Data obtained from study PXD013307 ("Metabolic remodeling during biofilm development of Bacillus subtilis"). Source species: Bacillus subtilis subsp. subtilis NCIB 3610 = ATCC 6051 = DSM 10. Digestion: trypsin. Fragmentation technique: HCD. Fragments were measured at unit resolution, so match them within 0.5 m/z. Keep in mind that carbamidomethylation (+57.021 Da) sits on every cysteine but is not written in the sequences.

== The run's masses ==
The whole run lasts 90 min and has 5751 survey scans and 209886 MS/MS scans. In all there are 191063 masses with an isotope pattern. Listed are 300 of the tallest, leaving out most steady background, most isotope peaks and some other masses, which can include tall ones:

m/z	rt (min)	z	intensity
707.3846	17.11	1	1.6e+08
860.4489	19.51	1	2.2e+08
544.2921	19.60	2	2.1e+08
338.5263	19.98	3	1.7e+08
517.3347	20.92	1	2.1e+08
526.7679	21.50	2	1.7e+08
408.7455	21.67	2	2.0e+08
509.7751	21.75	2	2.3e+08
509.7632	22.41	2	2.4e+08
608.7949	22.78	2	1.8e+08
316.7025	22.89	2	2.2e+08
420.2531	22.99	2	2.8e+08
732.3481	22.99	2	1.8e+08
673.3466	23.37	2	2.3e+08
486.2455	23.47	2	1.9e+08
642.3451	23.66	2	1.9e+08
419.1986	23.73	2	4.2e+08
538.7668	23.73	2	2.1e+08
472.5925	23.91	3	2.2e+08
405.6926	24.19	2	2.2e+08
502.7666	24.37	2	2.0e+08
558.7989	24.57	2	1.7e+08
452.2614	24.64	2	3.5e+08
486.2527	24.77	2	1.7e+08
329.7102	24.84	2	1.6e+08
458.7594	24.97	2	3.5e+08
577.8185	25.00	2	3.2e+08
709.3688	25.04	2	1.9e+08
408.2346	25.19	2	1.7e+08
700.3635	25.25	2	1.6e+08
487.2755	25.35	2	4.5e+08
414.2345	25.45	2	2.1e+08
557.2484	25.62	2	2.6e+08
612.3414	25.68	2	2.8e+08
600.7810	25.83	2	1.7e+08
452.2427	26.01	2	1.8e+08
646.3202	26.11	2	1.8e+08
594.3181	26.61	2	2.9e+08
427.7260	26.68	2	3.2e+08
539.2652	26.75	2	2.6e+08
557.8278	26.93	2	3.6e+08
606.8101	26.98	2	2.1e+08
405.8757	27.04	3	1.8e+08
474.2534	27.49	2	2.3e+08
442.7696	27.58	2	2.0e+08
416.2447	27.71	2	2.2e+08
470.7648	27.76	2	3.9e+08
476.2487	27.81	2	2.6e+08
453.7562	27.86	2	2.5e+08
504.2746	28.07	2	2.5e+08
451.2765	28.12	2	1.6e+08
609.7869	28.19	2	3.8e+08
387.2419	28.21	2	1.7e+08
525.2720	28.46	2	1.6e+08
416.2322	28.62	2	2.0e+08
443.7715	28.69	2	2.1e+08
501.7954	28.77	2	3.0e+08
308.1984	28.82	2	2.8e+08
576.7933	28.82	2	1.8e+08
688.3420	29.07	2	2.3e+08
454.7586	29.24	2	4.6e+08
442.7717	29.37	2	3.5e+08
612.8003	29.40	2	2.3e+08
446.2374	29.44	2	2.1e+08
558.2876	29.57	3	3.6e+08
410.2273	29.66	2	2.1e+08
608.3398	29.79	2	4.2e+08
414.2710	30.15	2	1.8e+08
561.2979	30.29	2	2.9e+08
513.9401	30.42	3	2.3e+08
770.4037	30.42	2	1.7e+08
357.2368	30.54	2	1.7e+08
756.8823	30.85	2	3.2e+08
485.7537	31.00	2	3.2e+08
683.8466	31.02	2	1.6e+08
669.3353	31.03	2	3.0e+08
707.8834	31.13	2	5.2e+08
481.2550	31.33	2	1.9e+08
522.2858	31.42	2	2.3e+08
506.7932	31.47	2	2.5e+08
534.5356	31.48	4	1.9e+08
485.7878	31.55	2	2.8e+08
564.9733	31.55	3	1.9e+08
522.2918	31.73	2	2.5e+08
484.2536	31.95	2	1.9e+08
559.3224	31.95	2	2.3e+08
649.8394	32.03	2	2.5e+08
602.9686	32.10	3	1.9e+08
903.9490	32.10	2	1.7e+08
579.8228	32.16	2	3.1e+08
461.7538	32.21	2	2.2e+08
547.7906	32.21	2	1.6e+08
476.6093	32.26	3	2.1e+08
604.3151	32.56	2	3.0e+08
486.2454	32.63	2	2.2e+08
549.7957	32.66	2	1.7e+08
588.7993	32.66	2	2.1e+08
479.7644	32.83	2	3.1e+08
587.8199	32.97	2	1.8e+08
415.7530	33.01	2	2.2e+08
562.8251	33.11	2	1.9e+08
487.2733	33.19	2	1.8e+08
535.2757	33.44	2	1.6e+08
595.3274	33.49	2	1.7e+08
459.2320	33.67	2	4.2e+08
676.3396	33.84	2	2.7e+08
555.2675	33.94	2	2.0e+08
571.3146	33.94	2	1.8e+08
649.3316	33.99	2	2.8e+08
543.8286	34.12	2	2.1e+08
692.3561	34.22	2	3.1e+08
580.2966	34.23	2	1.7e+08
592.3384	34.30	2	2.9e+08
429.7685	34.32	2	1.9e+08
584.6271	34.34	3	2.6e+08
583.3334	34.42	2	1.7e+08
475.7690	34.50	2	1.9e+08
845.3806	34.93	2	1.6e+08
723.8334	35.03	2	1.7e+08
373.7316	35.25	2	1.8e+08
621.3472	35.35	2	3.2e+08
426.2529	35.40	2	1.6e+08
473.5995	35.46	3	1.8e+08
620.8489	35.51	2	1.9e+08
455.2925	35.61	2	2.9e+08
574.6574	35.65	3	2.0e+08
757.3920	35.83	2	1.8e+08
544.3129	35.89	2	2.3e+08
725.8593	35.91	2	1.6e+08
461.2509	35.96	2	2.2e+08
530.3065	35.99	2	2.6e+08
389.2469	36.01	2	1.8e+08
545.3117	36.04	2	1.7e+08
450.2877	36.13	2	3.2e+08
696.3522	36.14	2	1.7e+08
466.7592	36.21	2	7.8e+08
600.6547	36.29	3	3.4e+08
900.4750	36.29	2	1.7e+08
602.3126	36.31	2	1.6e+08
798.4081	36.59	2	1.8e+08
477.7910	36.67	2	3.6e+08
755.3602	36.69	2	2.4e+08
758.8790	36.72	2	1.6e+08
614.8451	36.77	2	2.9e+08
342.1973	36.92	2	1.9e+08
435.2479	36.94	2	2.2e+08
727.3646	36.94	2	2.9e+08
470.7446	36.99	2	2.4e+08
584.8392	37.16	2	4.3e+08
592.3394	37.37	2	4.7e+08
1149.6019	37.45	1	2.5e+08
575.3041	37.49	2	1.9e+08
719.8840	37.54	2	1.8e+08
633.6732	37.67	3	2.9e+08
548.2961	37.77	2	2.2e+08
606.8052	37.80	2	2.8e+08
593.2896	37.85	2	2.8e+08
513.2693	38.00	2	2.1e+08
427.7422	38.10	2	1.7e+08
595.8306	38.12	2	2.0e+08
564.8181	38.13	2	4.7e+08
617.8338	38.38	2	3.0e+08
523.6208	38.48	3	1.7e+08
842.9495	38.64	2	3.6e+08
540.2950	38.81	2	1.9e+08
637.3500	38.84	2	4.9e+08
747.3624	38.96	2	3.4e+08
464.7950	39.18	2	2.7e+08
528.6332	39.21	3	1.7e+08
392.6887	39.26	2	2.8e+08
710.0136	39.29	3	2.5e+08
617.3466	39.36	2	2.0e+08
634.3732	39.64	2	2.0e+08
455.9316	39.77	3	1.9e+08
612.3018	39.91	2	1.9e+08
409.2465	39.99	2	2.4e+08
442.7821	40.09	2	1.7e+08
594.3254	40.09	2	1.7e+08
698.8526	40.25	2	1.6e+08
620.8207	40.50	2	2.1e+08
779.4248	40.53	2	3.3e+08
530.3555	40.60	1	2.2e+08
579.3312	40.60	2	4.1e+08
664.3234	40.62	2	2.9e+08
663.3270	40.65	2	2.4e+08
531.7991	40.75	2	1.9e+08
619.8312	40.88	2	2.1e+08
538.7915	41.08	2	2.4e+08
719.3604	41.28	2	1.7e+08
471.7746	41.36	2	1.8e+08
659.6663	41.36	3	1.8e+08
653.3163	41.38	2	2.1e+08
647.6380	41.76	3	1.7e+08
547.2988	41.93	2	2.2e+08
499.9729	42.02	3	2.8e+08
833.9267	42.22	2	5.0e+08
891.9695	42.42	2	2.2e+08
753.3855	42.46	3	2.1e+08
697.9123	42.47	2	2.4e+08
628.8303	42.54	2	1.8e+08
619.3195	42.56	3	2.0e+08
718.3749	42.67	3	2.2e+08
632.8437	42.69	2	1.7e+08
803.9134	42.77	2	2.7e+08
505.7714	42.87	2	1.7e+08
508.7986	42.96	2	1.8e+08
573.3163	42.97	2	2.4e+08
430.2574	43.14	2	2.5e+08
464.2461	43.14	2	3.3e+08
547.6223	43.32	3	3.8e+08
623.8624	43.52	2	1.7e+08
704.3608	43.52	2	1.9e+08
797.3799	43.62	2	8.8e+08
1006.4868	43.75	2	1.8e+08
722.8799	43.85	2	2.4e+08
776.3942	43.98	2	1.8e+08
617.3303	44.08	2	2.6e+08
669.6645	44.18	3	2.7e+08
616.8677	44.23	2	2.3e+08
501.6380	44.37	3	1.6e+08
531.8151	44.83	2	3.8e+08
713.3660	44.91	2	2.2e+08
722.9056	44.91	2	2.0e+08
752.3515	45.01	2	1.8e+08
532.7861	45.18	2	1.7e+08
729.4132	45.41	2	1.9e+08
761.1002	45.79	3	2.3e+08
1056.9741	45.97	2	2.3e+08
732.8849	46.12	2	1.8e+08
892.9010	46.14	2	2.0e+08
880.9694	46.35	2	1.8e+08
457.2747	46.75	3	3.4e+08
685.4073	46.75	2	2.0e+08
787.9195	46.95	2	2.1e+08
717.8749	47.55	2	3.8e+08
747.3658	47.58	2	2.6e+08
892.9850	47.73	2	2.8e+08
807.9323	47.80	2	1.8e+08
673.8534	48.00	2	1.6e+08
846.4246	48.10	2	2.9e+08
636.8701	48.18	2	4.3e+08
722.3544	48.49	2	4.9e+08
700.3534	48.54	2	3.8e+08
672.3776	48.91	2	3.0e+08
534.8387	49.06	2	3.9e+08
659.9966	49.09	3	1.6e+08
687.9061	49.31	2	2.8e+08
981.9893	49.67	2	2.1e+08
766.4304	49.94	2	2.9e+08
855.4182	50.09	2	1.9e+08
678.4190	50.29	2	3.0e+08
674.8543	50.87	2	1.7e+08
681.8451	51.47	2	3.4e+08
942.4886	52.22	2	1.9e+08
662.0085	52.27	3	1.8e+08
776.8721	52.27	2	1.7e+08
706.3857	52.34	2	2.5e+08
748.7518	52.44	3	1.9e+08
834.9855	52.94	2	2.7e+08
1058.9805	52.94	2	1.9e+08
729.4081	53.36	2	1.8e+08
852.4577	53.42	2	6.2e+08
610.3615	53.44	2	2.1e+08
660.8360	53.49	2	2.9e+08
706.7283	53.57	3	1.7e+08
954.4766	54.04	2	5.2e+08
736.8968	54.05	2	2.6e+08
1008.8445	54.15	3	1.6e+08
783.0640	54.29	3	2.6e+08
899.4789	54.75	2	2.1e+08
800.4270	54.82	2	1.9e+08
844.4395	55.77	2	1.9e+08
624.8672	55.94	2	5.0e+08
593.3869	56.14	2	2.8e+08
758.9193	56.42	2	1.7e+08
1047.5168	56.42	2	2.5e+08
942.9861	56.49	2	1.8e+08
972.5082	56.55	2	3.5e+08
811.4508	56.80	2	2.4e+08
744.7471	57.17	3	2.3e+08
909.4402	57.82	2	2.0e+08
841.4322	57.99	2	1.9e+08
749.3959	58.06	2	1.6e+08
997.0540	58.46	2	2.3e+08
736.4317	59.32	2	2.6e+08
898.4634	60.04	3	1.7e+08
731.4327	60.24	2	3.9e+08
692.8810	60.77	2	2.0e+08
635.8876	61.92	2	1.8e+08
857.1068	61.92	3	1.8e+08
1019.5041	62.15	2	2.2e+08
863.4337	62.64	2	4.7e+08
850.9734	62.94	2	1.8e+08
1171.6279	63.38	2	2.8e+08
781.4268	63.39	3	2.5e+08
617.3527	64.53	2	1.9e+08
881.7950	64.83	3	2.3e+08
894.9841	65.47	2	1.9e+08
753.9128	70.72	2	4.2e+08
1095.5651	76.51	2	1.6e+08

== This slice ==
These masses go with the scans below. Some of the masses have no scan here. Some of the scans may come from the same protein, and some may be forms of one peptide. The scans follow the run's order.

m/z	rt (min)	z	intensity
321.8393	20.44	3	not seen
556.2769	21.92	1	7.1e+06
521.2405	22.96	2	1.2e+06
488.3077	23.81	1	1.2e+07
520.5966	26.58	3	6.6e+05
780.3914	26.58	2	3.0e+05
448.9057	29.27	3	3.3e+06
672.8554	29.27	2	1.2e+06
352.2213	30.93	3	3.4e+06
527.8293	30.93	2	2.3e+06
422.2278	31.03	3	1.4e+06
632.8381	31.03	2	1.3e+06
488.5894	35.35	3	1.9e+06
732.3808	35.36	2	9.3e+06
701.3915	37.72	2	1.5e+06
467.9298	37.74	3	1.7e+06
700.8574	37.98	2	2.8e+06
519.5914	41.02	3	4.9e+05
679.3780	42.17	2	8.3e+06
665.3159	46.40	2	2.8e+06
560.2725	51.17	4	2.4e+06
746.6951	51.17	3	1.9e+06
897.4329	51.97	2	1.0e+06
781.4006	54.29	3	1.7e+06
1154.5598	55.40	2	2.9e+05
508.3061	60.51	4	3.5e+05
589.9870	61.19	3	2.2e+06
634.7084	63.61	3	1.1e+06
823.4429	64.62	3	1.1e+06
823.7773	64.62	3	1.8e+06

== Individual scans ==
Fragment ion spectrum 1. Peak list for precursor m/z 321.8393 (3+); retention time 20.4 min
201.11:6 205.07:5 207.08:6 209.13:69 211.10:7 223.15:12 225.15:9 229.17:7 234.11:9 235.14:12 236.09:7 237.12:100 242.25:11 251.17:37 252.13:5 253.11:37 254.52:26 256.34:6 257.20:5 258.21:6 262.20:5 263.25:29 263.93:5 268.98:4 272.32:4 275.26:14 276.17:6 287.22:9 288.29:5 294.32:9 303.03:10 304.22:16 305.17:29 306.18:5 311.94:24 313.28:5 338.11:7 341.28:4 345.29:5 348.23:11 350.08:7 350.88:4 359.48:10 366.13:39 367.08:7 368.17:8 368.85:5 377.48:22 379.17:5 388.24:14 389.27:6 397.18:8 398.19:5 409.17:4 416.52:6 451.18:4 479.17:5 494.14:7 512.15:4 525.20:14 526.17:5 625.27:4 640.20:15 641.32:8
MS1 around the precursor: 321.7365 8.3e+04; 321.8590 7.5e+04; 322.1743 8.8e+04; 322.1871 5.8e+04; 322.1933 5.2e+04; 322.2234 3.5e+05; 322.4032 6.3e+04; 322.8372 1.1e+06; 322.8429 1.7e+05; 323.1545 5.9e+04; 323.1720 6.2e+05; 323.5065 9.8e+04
Fragment assignments:
b4++ 237.12
b5++ or y5-H2O++ 294.32
y5++ 303.03
Top candidate: MNILDVMK
Probability correct: 0.70
Alternative assignments: something unlisted (0.30)
From: Purine catabolism regulatory protein (pucR, O32138), if the peptide is right

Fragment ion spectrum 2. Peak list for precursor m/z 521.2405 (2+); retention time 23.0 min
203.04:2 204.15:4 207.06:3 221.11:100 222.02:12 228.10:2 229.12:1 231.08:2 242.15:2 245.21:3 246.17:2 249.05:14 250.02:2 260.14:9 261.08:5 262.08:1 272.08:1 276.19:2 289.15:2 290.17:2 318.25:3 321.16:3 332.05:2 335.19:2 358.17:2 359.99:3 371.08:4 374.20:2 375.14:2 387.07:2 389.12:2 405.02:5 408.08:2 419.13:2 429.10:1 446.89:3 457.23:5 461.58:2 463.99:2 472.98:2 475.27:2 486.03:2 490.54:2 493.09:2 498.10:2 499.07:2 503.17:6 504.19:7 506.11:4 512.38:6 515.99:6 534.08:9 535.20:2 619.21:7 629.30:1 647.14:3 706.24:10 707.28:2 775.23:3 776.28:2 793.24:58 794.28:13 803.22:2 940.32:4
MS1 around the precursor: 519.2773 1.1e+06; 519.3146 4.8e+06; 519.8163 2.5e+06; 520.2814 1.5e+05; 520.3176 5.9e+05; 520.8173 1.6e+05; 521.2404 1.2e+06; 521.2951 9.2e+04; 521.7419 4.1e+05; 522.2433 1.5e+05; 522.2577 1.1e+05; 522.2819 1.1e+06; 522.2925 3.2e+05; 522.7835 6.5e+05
Fragment assignments:
a2 221.11
y2-H2O 242.15
b2 249.05
y2 260.14
y3-H2O 371.08
y3 389.12
b4-H2O 405.02
y4 504.19
y5 619.21
y6 706.24
y6 iso1 707.28
y7-H2O 775.23
y7 793.24
y7 iso1 794.28
y8 940.32
Top candidate: TFSSDDEIK
Probability correct: 0.99
From: Purine catabolism regulatory protein (pucR, O32138)

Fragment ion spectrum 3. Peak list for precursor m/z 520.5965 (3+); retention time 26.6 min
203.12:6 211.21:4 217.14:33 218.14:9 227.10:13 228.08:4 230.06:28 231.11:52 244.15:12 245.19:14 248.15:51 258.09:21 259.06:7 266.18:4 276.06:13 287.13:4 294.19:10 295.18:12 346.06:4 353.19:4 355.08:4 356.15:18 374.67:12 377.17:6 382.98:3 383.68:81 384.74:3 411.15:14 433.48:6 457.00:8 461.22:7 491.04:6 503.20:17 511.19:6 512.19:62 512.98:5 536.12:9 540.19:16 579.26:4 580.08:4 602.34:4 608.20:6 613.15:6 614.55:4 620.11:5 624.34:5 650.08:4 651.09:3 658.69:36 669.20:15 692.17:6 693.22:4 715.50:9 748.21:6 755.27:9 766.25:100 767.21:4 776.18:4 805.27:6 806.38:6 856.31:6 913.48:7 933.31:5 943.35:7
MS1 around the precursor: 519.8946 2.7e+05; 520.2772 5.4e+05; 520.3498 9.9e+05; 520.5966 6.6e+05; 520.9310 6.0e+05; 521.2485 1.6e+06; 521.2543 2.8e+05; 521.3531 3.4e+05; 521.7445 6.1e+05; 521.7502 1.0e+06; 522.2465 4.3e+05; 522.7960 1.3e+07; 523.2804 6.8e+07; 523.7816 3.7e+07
Fragment assignments:
a2 217.14
b2-H2O 227.10
b2 245.19
y2-H2O 258.09
y2 276.06
y3 377.17
y9++ 536.12
y10++ 579.26
y12++ 658.69
y6 692.17
y6 iso1 693.22
b7 755.27
y7 805.27
y8 933.31
Top candidate: MLSASHQISVETEK
Probability correct: 0.99
From: Purine catabolism regulatory protein (pucR, O32138)

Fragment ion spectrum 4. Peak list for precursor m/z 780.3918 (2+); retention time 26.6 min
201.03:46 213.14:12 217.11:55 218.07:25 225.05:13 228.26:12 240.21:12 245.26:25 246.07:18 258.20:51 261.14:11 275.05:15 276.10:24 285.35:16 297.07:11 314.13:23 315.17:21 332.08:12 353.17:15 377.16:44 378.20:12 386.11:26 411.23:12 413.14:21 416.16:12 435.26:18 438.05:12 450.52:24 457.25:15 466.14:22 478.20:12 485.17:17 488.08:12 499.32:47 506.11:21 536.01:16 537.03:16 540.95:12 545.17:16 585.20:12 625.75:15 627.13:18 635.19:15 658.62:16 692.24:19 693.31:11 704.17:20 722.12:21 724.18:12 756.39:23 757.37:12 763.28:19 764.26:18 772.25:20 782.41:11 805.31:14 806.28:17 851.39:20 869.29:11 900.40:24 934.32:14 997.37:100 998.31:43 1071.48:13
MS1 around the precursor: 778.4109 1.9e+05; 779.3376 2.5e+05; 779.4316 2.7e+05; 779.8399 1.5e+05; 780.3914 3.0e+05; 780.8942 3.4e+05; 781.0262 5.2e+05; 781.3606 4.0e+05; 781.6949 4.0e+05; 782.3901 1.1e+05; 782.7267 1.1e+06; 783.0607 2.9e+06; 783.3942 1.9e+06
The same neutral mass as scan 3, in a different charge state and at about the same time. The peaks in common include that scan's b2, y2, y3, y6, y7 and y9++.
Fragment assignments:
a2 217.11
b2 245.26
y2 276.10
b3-H2O 314.13
b3 332.08
y3 377.16
y3 iso1 378.20
y4 506.11
y9++ 536.01
b6 627.13
y6 692.24
y7 805.31
b8-NH3 851.39
Top candidate: MLSASHQISVETEK
Probability correct: 0.99
From: Purine catabolism regulatory protein (pucR, O32138)

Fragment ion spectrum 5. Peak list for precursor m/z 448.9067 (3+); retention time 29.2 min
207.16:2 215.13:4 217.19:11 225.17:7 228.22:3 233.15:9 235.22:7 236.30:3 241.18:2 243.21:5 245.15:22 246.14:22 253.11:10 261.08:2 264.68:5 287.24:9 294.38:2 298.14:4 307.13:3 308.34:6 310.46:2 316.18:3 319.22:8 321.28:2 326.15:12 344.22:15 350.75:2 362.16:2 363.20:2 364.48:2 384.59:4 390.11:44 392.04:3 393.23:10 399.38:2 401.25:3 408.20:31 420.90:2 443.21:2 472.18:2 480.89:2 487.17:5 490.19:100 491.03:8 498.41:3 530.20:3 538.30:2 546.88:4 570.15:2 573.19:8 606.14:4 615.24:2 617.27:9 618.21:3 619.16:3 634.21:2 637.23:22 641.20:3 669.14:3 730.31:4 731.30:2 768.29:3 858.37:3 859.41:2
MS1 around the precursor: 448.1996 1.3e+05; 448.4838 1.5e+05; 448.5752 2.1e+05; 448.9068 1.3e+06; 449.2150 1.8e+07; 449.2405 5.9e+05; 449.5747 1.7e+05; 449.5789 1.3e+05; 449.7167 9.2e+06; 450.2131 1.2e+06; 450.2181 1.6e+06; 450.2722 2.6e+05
Fragment assignments:
a2 225.17
b2 253.11
y3 401.25
b7++ 408.20
b4 487.17
y8++ 498.41
y4 530.20
y9++ 546.88
b5 615.24
y5 617.27
y5 iso1 618.21
y6 730.31
y6 iso1 731.30
y7 858.37
y7 iso1 859.41
Top candidate: DHPHQLSELIR
Probability correct: 0.99
From: Purine catabolism regulatory protein (pucR, O32138)

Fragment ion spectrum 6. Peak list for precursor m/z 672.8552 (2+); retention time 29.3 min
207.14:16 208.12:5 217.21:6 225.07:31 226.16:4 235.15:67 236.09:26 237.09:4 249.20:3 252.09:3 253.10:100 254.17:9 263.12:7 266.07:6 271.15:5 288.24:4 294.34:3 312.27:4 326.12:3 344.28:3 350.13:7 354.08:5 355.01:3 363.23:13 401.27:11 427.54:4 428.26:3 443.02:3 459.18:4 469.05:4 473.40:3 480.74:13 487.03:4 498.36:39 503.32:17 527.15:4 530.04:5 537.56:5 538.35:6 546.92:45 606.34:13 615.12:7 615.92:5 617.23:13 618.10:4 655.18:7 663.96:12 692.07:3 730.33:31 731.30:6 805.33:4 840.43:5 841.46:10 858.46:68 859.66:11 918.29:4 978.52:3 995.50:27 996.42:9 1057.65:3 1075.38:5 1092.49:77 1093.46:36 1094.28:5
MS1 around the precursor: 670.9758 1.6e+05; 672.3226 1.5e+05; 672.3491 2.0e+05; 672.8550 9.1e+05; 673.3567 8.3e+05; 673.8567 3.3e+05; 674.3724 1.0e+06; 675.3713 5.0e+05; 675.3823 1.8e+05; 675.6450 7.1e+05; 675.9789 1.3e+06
Same neutral mass as scan 5, in a different charge state and at about the same time. The peaks in common include scan 5's b4, b5, y3, y5, y6, y7, y8++ and y9++.
Fragment assignments:
a2 225.07
b2-H2O 235.15
b2 253.10
y2-NH3 271.15
y2 288.24
b3 350.13
y3 401.27
a4 459.18
b4-H2O 469.05
b4 487.03
y8++ 498.36
y9++ 546.92
y10-H2O++ 606.34
b5 615.12
y5 617.23
y5 iso1 618.10
prec-H2O++ 663.96
y6 730.33
y6 iso1 731.30
y7-H2O 840.43
y7-NH3 841.46
y7 858.46
y7 iso1 859.66
y8-NH3 978.52
y8 995.50
y8 iso1 996.42
b9 1057.65
y9 1092.49
y9 iso1 1093.46
Top candidate: DHPHQLSELIR
Probability correct: 0.99
From: Purine catabolism regulatory protein (pucR, O32138)

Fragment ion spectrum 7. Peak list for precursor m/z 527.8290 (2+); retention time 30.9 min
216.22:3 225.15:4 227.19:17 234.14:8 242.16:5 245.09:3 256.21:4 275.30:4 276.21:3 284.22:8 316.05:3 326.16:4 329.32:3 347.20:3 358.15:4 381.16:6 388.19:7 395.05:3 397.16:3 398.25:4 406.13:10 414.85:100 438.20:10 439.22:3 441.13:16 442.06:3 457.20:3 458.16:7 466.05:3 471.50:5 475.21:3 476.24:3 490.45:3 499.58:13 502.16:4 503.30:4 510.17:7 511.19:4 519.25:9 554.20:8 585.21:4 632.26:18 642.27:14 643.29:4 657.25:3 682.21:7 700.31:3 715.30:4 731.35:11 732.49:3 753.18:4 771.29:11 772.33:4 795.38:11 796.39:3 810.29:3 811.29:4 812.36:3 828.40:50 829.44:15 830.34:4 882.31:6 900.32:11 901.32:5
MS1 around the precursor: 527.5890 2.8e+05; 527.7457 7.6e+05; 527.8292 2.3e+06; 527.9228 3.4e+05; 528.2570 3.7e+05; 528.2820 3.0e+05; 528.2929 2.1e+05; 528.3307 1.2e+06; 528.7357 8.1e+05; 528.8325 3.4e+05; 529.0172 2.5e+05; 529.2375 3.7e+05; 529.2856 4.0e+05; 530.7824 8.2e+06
Fragment assignments:
b2 227.19
y3 388.19
y7++ 414.85
y4 503.30
y5 632.26
y6 731.35
y6 iso1 732.49
y7 828.40
y7 iso1 829.44
Top candidate: LLPVEDLKK
Probability correct: 0.99
From: Purine catabolism regulatory protein (pucR, O32138)

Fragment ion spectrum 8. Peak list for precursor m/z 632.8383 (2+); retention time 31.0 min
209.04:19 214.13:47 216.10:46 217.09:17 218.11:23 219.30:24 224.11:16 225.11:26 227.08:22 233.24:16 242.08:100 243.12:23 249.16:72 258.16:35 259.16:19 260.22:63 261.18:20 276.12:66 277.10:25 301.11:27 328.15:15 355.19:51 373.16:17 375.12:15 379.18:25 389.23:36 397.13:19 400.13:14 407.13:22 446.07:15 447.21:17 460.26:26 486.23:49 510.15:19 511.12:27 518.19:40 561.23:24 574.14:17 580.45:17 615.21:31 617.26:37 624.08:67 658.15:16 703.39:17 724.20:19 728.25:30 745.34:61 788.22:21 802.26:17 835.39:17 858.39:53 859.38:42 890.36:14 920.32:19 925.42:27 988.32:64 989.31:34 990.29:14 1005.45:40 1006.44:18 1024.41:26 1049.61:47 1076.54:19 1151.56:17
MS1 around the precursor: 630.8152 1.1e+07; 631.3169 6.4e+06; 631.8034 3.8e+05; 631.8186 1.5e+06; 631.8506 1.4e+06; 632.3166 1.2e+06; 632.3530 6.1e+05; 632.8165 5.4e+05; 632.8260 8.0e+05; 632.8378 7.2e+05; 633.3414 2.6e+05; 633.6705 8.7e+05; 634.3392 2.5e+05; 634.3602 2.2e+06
Fragment assignments:
y2 218.11
b3-H2O 242.08
y3 355.19
y6++ 373.16
a4 379.18
b4 407.13
y4 518.19
y5 617.26
prec-H2O++ 624.08
y6 745.34
y7 858.39
y8 1005.45
y8 iso1 1006.44
y9 1076.54
Top candidate: STAFIQVYHAK
Probability correct: 0.99
From: Purine catabolism regulatory protein (pucR, O32138)

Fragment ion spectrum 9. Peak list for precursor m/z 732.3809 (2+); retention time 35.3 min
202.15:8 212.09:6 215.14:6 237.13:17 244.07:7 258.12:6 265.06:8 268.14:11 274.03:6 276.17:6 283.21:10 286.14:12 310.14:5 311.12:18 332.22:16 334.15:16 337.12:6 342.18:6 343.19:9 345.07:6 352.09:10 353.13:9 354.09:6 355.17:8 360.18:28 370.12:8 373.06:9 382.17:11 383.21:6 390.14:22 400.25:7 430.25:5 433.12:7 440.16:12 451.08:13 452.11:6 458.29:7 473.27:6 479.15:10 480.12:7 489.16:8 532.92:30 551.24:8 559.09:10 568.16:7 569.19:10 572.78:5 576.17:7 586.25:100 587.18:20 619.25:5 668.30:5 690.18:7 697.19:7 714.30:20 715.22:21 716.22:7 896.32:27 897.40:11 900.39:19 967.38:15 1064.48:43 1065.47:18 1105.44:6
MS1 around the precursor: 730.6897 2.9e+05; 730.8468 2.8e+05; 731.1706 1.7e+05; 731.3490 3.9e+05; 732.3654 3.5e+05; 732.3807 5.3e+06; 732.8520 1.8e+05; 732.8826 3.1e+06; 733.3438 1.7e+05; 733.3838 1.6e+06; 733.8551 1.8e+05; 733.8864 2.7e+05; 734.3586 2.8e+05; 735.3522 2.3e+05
Fragment assignments:
a2 237.13
y2-H2O 258.12
b2 265.06
y2 276.17
b3-H2O 334.15
b3 352.09
b4-H2O 433.12
b4 451.08
y5 690.18
y7 900.39
Top candidate: TYSVLPIYNHEK
Probability correct: 0.95
From: Purine catabolism regulatory protein (pucR, O32138)

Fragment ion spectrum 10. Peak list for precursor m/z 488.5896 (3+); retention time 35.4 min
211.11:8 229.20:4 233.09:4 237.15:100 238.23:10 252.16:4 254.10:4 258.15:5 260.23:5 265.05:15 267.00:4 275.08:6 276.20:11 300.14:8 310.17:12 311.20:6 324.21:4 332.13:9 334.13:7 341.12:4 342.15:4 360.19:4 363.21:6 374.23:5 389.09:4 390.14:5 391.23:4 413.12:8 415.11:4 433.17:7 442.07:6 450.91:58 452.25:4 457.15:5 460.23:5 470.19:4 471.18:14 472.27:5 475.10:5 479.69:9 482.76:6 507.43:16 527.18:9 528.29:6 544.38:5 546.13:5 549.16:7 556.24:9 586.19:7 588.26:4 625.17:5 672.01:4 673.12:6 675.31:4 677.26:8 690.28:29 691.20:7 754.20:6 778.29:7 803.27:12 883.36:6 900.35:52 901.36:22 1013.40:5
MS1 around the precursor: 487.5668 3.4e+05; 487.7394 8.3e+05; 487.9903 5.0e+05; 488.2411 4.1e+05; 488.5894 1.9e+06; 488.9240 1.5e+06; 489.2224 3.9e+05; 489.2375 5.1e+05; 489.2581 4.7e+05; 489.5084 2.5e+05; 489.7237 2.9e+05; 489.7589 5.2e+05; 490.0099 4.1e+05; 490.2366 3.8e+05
The same neutral mass as scan 9, at another charge and at about the same time. The peaks in common include that scan's b2, y2, y5 and y7.
Fragment assignments:
a2 237.15
y2-H2O 258.15
b2 265.05
y2 276.20
b3-H2O 334.13
y3 413.12
b4-H2O 433.17
y7++ 450.91
y8++ 507.43
y4 527.18
y5 690.28
y5 iso1 691.20
y6 803.27
y7 900.35
y7 iso1 901.36
y8 1013.40
Top candidate: TYSVLPIYNHEK
Probability correct: 0.99
From: Purine catabolism regulatory protein (pucR, O32138)

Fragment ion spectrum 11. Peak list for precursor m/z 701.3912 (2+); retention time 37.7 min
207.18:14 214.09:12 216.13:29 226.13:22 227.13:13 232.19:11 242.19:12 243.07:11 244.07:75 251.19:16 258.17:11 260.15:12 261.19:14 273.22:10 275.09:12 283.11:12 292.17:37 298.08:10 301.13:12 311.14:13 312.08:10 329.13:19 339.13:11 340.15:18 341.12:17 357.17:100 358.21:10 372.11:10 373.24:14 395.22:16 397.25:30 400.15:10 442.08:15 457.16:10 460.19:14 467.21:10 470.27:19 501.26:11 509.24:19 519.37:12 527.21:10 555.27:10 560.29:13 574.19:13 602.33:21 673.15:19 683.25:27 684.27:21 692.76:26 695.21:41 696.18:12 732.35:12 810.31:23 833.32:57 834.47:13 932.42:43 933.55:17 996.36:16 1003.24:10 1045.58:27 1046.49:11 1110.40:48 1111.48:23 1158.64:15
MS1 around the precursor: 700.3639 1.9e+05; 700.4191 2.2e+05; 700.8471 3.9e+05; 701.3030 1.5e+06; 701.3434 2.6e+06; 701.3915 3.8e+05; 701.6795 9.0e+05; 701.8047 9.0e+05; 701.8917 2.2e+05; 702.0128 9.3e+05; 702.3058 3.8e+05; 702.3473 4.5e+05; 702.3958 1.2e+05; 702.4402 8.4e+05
Fragment assignments:
a2 216.13
b2-H2O 226.13
y2-H2O 242.19
b2 244.07
y2 260.15
a3 329.13
b3-H2O 339.13
b3-NH3 340.15
b3 357.17
b3 iso1 358.21
y3 397.25
b4 470.27
y4 560.29
y6 732.35
y7 833.32
y7 iso1 834.47
y8 932.42
y8 iso1 933.55
y9 1045.58
y9 iso1 1046.49
y10 1158.64
Top candidate: NELLVTTAYHLK
Probability correct: 0.99
From: Purine catabolism regulatory protein (pucR, O32138)

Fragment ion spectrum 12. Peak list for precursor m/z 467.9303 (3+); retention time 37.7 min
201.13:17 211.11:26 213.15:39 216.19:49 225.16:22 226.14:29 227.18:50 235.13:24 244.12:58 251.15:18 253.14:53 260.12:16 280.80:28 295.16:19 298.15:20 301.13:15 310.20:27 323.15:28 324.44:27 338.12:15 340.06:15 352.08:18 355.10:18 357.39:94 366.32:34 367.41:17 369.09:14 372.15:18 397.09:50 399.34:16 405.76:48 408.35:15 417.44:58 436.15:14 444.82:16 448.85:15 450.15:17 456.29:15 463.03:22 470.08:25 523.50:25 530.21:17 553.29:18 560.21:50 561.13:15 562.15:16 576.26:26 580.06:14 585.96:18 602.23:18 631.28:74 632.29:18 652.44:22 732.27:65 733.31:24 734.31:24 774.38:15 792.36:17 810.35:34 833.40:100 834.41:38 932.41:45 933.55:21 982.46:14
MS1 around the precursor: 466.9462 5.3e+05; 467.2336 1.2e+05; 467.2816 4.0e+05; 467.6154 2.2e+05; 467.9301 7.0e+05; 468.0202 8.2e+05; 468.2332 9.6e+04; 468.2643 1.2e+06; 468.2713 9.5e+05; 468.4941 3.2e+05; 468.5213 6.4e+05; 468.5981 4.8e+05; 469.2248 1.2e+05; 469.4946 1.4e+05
Same neutral mass as scan 11, in a different charge state and at about the same time. Shared peaks include scan 11's b2, b4, y2, y3, y4, y6, y7 and y8.
Fragment assignments:
b2 244.12
y2 260.12
y4++ 280.80
b3-NH3 340.06
y3 397.09
y7++ 417.44
b4 470.08
y9++ 523.50
y4 560.21
y4 iso1 561.13
y10++ 580.06
y5 631.28
y5 iso1 632.29
y6 732.27
y6 iso1 733.31
y7 833.40
y7 iso1 834.41
y8 932.41
y8 iso1 933.55
Top candidate: NELLVTTAYHLK
Probability correct: 0.99
From: Purine catabolism regulatory protein (pucR, O32138)

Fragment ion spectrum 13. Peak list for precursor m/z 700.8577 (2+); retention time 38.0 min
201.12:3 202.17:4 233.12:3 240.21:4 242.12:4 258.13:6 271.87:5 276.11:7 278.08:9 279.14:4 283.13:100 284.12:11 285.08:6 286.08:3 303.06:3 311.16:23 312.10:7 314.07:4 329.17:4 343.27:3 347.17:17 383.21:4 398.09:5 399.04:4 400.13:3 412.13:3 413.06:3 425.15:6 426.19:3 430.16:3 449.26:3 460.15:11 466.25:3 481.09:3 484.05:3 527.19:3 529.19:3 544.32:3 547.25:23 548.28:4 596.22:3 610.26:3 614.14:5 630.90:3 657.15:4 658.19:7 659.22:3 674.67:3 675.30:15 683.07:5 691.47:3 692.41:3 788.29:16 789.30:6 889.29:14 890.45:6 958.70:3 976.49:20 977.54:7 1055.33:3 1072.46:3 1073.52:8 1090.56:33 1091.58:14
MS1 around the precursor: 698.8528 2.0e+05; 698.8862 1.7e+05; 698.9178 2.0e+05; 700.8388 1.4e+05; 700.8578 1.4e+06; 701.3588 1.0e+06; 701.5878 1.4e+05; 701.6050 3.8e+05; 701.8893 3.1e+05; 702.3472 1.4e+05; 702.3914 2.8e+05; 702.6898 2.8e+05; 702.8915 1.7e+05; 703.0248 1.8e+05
Fragment assignments:
y2-H2O 258.13
y2 276.11
a2 283.13
b2 311.16
y3 347.17
b3 425.15
y4 460.15
y5-H2O 529.19
y5 547.25
y5 iso1 548.28
b5-NH3 596.22
y6 675.30
y7 788.29
y7 iso1 789.30
y8 889.29
y8 iso1 890.45
y9 976.49
y9 iso1 977.54
y10-H2O 1072.46
y10-NH3 1073.52
y10 1090.56
y10 iso1 1091.58
Top candidate: FYNSTLQSLAEK
Probability correct: 0.99
From: Purine catabolism regulatory protein (pucR, O32138)

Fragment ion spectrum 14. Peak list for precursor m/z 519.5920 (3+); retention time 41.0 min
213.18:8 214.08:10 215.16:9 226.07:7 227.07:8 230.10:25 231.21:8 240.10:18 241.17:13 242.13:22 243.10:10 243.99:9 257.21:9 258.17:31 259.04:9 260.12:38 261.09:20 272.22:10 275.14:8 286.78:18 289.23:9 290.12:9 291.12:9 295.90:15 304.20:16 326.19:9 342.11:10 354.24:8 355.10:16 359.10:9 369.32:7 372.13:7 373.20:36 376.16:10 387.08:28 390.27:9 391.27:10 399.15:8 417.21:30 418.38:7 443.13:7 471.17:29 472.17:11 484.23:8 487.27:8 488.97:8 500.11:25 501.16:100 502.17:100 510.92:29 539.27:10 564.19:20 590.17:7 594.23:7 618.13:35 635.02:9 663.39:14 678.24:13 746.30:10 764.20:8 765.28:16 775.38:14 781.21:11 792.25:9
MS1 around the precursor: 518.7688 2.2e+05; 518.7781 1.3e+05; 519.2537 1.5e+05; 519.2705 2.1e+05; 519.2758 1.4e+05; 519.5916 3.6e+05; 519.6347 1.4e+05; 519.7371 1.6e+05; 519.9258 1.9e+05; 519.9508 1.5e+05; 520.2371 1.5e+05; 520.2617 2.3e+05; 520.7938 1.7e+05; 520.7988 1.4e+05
Fragment assignments:
y2 304.20
b3 342.11
y3-H2O 399.15
y3 417.21
y3 iso1 418.38
a4 443.13
b4 471.17
b4 iso1 472.17
y4 564.19
b5 618.13
y5 678.24
b6 765.28
y6 792.25
Top candidate: ARNEFFNNFIER
Probability correct: 0.99
From: Purine catabolism regulatory protein (pucR, O32138)

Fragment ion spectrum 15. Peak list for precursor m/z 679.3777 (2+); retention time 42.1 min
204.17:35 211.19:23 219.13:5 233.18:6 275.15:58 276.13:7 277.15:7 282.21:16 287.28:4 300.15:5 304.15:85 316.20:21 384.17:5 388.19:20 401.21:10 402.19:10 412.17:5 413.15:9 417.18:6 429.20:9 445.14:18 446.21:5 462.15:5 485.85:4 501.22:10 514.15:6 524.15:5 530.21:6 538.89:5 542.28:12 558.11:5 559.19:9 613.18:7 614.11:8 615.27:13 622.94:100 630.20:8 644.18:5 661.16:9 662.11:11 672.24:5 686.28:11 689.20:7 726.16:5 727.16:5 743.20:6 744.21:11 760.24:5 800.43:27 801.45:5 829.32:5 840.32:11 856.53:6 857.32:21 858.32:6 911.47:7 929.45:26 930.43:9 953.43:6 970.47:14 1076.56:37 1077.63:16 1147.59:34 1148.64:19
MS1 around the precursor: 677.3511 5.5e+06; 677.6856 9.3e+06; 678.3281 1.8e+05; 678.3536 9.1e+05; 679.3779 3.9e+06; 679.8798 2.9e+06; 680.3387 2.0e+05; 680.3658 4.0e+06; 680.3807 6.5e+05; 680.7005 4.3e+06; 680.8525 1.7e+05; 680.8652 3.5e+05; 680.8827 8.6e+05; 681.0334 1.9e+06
Fragment assignments:
y2 204.17
b2 211.19
y3 275.15
b3 282.21
y4 388.19
a4 401.21
b4-NH3 412.17
b4 429.20
y5 501.22
y10++ 538.89
y6 615.27
y12++ 622.94
b6 672.24
y7 686.28
b7 743.20
y8 800.43
y8 iso1 801.45
b8-NH3 840.32
b8 857.32
b8 iso1 858.32
y9-H2O 911.47
y9 929.45
y9 iso1 930.43
b9-NH3 953.43
b9 970.47
y10 1076.56
y10 iso1 1077.63
y11 1147.59
y11 iso1 1148.64
Top candidate: IPAFENANLIAGK
Probability correct: 0.99
From: Purine catabolism regulatory protein (pucR, O32138)

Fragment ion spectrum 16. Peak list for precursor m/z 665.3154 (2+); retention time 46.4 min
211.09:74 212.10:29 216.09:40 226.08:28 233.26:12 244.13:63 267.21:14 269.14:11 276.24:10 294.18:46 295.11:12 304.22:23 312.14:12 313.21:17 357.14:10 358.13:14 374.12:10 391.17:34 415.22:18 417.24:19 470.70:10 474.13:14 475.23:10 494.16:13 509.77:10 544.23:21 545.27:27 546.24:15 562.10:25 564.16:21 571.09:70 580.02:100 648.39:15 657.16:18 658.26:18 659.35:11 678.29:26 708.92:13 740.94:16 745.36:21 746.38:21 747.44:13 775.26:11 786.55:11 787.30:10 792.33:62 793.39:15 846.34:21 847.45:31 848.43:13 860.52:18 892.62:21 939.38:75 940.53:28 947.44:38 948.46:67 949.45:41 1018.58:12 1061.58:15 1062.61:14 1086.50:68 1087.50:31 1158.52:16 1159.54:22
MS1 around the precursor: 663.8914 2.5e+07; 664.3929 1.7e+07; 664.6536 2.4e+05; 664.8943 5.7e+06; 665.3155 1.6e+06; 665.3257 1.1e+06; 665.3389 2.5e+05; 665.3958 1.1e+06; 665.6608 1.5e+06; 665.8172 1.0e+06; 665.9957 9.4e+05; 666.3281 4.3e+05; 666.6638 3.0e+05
Against scan 14, the neutral mass is about 227.14 Da lighter. Recurring here: scan 14's y2, y3, y4, y5 and y6. Shifted by that mass: that scan's b4 to 244.13 (b2 here), b5 to 391.17 (b3 here).
Fragment assignments:
a2 216.09
b2-H2O 226.08
b2 244.13
y2 304.22
b3-NH3 374.12
b3 391.17
y3 417.24
y4 564.16
y5 678.29
y6 792.33
y6 iso1 793.39
y7 939.38
y7 iso1 940.53
y8 1086.50
y8 iso1 1087.50
Top candidate: NEFFNNFIER
Probability correct: 0.99
From: Purine catabolism regulatory protein (pucR, O32138)

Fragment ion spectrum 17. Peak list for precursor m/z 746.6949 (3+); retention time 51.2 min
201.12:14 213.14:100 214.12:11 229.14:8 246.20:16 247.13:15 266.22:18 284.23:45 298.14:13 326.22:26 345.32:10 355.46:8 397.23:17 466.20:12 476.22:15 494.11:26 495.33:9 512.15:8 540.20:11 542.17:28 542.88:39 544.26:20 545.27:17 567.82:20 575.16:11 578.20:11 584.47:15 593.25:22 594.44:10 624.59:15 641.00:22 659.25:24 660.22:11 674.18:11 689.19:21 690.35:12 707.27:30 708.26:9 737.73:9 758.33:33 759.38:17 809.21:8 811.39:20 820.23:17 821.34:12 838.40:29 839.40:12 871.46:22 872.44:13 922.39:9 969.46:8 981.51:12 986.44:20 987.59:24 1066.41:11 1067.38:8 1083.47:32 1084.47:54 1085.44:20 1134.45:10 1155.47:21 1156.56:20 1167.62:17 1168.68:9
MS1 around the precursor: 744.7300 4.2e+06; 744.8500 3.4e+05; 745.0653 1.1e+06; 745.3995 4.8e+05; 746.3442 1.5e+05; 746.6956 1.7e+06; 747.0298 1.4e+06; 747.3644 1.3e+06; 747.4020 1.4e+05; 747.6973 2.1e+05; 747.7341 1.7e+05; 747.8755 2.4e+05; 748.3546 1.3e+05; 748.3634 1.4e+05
Fragment assignments:
a2 201.12
b2 229.14
y2 284.23
y3 397.23
a4 466.20
b4 494.11
y9++ 542.17
b9++ 542.88
y4 544.26
b10++ or y10++ 578.20
b5 593.25
b5 iso1 594.44
y5 659.25
y5 iso1 660.22
b6 707.27
b6 iso1 708.26
y6 758.33
y6 iso1 759.38
b7 838.40
b7 iso1 839.40
y7 871.46
y7 iso1 872.44
b8 or y8-NH3 969.46
y8 986.44
y9 1083.47
b9 1084.47
b9 iso1 1085.44
b10 1155.47
Top candidate: EVQHVNMMDAPDIVDFLHK
Probability correct: 0.99
From: Purine catabolism regulatory protein (pucR, O32138)

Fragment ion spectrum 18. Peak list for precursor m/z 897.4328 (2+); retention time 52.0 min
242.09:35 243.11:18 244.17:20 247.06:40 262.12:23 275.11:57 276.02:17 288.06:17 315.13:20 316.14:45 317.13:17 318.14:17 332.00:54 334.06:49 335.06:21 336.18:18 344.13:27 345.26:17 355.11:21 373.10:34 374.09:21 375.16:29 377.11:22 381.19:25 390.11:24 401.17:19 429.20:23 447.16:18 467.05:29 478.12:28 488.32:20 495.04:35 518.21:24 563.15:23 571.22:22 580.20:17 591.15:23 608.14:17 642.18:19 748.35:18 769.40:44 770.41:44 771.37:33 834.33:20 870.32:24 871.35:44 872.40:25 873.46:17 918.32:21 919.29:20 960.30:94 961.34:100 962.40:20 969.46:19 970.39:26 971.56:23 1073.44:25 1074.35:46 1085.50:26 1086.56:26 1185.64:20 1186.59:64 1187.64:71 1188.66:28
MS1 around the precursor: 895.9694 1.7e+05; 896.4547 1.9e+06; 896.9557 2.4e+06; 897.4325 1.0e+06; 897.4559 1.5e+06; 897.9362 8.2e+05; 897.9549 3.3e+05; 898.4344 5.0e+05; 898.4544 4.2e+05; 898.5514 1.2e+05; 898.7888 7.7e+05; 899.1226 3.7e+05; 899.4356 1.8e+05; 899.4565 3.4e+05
Fragment assignments:
a2 247.06
y2 262.12
b2 275.11
b3-NH3 315.13
b3 332.00
y4 390.11
a4 467.05
b4-NH3 478.12
b4 495.04
y5 518.21
a5 580.20
b5-NH3 591.15
b5 608.14
y7 748.35
b7 834.33
y9 960.30
y10 1073.44
y11 1186.59
Top candidate: NCGYLLIPDMVQAGDK
Probability correct: 0.99
From: Purine catabolism regulatory protein (pucR, O32138)

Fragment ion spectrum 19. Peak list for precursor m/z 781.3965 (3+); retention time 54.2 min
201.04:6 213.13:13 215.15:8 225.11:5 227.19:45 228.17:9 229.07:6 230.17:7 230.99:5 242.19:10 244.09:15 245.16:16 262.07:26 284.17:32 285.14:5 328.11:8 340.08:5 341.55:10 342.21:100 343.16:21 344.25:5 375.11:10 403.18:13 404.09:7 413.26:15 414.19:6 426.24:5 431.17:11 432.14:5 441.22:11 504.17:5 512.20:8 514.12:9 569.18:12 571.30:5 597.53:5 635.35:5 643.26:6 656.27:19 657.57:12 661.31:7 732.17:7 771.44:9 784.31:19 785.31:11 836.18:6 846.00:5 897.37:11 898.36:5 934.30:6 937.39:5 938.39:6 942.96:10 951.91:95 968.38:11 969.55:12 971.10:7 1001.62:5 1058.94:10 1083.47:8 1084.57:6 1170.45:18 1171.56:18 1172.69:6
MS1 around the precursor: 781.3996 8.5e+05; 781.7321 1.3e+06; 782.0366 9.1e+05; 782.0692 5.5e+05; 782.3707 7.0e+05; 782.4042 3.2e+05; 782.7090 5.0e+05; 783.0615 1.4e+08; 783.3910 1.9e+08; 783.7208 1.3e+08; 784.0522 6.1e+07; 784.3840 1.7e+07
Fragment assignments:
b2 227.19
y2-H2O 244.09
y2 262.07
b3 342.21
y3 375.11
b4 441.22
y4 512.20
y5 569.18
b6-H2O 635.35
y6 656.27
y7 784.31
y7 iso1 785.31
y8 897.37
y8 iso1 898.36
y18++ 951.91
y9 968.38
y20++ 1058.94
y10 1083.47
y11 1170.45
Top candidate: LIDVPDAFTEASDALQSGHLSR
Probability correct: 0.99
From: Purine catabolism regulatory protein (pucR, O32138)

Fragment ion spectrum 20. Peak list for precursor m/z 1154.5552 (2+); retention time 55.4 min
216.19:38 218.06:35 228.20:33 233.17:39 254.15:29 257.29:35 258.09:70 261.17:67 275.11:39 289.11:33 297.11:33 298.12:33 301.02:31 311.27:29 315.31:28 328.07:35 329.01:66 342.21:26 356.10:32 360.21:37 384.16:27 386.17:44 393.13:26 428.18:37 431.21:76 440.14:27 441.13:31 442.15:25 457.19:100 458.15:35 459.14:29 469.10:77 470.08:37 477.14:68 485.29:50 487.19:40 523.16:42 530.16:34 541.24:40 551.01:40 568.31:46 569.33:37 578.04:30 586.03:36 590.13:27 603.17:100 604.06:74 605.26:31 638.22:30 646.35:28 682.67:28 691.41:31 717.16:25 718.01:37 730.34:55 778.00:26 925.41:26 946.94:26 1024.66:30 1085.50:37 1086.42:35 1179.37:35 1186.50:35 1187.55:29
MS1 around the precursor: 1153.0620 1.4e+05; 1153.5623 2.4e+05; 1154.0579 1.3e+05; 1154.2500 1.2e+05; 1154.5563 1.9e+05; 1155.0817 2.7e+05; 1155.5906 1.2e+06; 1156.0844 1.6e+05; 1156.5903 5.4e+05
Fragment assignments:
b3-H2O 254.15
y2 275.11
b4 386.17
y4 477.14
b5 487.19
b6-H2O 568.31
y5 590.13
y6 691.41
b8 730.34
y8 925.41
y9 1085.50
y10 1186.50
y10 iso1 1187.55
Top candidate: GTLNTVSGPFFTCFSTISDQK as its M+1 isotope
Probability correct: 0.99
From: Purine catabolism regulatory protein (pucR, O32138)

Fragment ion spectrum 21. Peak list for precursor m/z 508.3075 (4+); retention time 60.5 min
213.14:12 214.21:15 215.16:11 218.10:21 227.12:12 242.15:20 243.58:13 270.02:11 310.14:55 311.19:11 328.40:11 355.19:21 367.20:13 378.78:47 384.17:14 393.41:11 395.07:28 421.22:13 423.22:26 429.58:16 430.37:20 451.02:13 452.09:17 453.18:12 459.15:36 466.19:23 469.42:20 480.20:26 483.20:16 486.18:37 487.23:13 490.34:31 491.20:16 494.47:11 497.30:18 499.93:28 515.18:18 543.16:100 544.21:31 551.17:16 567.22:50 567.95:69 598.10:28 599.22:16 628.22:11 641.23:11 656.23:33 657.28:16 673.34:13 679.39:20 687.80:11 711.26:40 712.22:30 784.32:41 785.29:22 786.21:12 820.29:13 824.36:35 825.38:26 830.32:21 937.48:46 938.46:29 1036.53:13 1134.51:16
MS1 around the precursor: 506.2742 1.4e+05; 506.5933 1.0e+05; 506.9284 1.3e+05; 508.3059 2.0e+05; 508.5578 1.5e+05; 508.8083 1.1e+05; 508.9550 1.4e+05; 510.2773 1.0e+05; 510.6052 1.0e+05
Fragment assignments:
y2 218.10
y4++ 242.15
y3 355.19
y10+++ 378.78
y12+++ 459.15
y4 483.20
a5 515.18
b5 543.16
b5 iso1 544.21
y10++ 567.22
y5 598.10
b6 656.23
b6 iso1 657.28
y12++ 687.80
y6 711.26
b7 784.32
b7 iso1 785.29
y7 824.36
y8 937.48
y8 iso1 938.46
y9 1036.53
Top candidate: KVSDILQLPVLLLDQHAK
Probability correct: 0.50
Alternative assignments: KVSDLLQLPVLLLDQHAK (0.50)
From: Purine catabolism regulatory protein (pucR, O32138)

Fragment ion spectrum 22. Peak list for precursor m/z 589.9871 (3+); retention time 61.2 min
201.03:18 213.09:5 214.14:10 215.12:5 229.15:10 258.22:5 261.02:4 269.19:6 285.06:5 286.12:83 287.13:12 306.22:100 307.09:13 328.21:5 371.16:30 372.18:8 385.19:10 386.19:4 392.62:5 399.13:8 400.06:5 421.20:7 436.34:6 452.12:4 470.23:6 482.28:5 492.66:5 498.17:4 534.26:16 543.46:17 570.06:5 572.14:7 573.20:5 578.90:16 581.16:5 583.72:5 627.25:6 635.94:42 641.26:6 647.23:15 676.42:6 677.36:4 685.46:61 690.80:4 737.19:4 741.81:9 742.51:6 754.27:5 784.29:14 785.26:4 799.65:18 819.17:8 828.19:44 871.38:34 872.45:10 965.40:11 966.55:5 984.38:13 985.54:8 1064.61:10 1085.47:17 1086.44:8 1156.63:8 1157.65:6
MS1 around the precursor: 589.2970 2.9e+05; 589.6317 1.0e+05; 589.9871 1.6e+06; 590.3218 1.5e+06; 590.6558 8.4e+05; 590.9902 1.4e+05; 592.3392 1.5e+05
Fragment assignments:
b3 286.12
y2 306.22
a4 371.16
b4 399.13
y3 421.20
a5 470.23
b5 498.17
y4 534.26
y9++ 543.46
y10++ 578.90
y11++ 635.94
y5 647.23
y12++ 685.46
y13++ 741.81
y6 or b8 784.29
y14++ 799.65
y15++ 828.19
y7 871.38
y7 iso1 872.45
y8 or b10 984.38
y9 1085.47
y9 iso1 1086.44
y10 1156.63
y10 iso1 1157.65
Top candidate: LGDIVNATLSHILDMR
Probability correct: 0.99
From: Purine catabolism regulatory protein (pucR, O32138)

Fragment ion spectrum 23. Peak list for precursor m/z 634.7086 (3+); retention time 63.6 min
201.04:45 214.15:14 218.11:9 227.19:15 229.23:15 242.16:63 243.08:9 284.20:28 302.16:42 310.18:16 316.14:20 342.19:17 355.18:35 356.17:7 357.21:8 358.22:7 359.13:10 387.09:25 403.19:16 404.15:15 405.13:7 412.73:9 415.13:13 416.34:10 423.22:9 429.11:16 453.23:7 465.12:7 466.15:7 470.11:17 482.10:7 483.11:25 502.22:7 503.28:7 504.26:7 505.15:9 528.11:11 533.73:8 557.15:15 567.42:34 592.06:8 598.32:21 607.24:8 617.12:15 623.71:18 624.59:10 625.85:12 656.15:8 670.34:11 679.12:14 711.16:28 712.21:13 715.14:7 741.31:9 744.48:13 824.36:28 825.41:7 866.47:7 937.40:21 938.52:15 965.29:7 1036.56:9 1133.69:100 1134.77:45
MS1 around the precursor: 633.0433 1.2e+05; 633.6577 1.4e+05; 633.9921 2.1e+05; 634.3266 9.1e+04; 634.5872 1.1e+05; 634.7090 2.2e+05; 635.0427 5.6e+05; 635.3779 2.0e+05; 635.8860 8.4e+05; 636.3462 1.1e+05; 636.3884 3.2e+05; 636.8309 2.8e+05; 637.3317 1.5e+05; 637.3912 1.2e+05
Fragment assignments:
y2-NH3 201.04
y2 218.11
y4++ 242.16
b3 302.16
y3 355.18
y7++ 412.73
b4 415.13
y4-H2O 465.12
y4 483.11
b5 528.11
y10++ 567.42
y5 598.32
y11++ 623.71
b6 656.15
y6 711.16
y6 iso1 712.21
y13++ 744.48
y7 824.36
y7 iso1 825.41
b8 866.47
y8 937.40
y8 iso1 938.52
b9 965.29
y9 1036.56
y10 1133.69
y10 iso1 1134.77
Top candidate: VSDILQLPVLLLDQHAK
Probability correct: 0.50
Alternative assignments: VSDLLQLPVLLLDQHAK (0.50)
From: Purine catabolism regulatory protein (pucR, O32138)

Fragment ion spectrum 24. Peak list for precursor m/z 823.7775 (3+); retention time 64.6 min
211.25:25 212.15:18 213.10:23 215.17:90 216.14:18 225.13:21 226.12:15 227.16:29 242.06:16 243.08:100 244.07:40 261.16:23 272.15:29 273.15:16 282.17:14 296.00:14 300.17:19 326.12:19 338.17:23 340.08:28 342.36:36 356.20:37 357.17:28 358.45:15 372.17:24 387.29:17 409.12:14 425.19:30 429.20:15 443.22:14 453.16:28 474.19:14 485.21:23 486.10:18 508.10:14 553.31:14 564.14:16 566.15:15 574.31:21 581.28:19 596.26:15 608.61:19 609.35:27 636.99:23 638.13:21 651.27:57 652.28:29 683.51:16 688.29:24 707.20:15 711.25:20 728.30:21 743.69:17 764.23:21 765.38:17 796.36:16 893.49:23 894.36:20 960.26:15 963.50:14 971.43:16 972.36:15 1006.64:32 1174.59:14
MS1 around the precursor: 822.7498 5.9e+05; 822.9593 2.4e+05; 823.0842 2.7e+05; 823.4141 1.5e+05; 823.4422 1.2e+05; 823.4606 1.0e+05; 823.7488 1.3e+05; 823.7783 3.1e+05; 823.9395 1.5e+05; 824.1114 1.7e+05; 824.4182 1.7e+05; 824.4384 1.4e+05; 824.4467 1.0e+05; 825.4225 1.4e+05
Fragment assignments:
y3++ 213.10
a2 215.17
b2 243.08
b3-H2O 338.17
b3 356.20
y3 425.19
b4 485.21
b10++ 553.31
y10++ 609.35
y5 651.27
y5 iso1 652.28
y7 893.49
y8 1006.64
Top candidate: EIIELADSYAFPIIELPEHIR as its M+1 isotope
Probability correct: 0.90
From: Purine catabolism regulatory protein (pucR, O32138)

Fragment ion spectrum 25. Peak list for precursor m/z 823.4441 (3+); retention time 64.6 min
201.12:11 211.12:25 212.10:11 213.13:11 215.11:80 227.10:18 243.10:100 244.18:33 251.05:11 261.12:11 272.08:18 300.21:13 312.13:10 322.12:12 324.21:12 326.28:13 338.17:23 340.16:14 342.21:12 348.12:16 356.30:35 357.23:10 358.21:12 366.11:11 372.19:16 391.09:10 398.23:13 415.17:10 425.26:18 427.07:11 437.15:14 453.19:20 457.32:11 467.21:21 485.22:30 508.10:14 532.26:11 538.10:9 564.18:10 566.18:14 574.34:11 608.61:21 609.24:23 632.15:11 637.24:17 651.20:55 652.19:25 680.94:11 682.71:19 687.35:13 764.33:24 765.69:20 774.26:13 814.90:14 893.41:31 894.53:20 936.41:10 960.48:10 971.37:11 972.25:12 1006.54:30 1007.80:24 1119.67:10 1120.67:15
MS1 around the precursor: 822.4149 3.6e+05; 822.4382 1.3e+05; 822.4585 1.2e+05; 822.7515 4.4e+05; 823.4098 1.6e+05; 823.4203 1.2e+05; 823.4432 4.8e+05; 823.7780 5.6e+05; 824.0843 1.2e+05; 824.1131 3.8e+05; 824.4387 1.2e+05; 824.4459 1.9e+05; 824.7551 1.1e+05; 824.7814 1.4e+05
Fragment assignments:
y3++ 213.13
a2 215.11
b2 243.10
b3-H2O 338.17
b3 356.30
b3 iso1 357.23
y3 425.26
b4-H2O 467.21
b4 485.22
y5 651.20
y5 iso1 652.19
y6 764.33
y7 893.41
y7 iso1 894.53
y16++ 936.41
y8 1006.54
y9 1119.67
Top candidate: EIIELADSYAFPIIELPEHIR
Probability correct: 0.99
From: Purine catabolism regulatory protein (pucR, O32138)

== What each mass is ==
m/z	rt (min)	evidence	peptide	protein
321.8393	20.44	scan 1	MNILDVMK (uncertain)	pucR, if the peptide is right
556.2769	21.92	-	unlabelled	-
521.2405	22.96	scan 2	TFSSDDEIK	pucR
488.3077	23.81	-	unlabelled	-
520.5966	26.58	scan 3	MLSASHQISVETEK	pucR
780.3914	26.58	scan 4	MLSASHQISVETEK	pucR
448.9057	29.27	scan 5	DHPHQLSELIR	pucR
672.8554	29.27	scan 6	DHPHQLSELIR	pucR
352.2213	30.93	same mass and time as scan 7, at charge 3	LLPVEDLKK	pucR
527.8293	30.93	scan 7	LLPVEDLKK	pucR
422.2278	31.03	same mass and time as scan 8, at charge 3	STAFIQVYHAK	pucR
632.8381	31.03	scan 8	STAFIQVYHAK	pucR
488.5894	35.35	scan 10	TYSVLPIYNHEK	pucR
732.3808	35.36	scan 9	TYSVLPIYNHEK	pucR
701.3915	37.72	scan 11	NELLVTTAYHLK	pucR
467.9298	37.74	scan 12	NELLVTTAYHLK	pucR
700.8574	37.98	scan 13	FYNSTLQSLAEK	pucR
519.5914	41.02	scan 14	ARNEFFNNFIER	pucR
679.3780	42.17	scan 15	IPAFENANLIAGK	pucR
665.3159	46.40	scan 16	NEFFNNFIER	pucR
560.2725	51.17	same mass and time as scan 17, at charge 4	EVQHVNMMDAPDIVDFLHK	pucR
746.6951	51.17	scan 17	EVQHVNMMDAPDIVDFLHK	pucR
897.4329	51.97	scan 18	NCGYLLIPDMVQAGDK	pucR
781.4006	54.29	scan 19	LIDVPDAFTEASDALQSGHLSR	pucR
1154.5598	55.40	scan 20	GTLNTVSGPFFTCFSTISDQK as its M+1 isotope	pucR
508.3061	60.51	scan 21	KVSDILQLPVLLLDQHAK (I or L uncertain)	pucR
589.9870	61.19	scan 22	LGDIVNATLSHILDMR	pucR
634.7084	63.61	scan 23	VSDILQLPVLLLDQHAK (I or L uncertain)	pucR
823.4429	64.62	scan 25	EIIELADSYAFPIIELPEHIR	pucR
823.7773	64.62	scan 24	EIIELADSYAFPIIELPEHIR as its M+1 isotope	pucR

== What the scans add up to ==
- Scans 2, 3, 4, 5, 6, 7, 8, 9, 10, 11, 12, 13, 14, 15, 16, 17, 18, 19, 20, 21, 22, 23, 24 and 25: 19 peptides of Purine catabolism regulatory protein (pucR, O32138). These scans cover residues 9-21, 27-68, 92-128, 158-189, 192-240, 270-290, 401-433 and 441-461 of its 531 residues. Scan 1 may belong here too.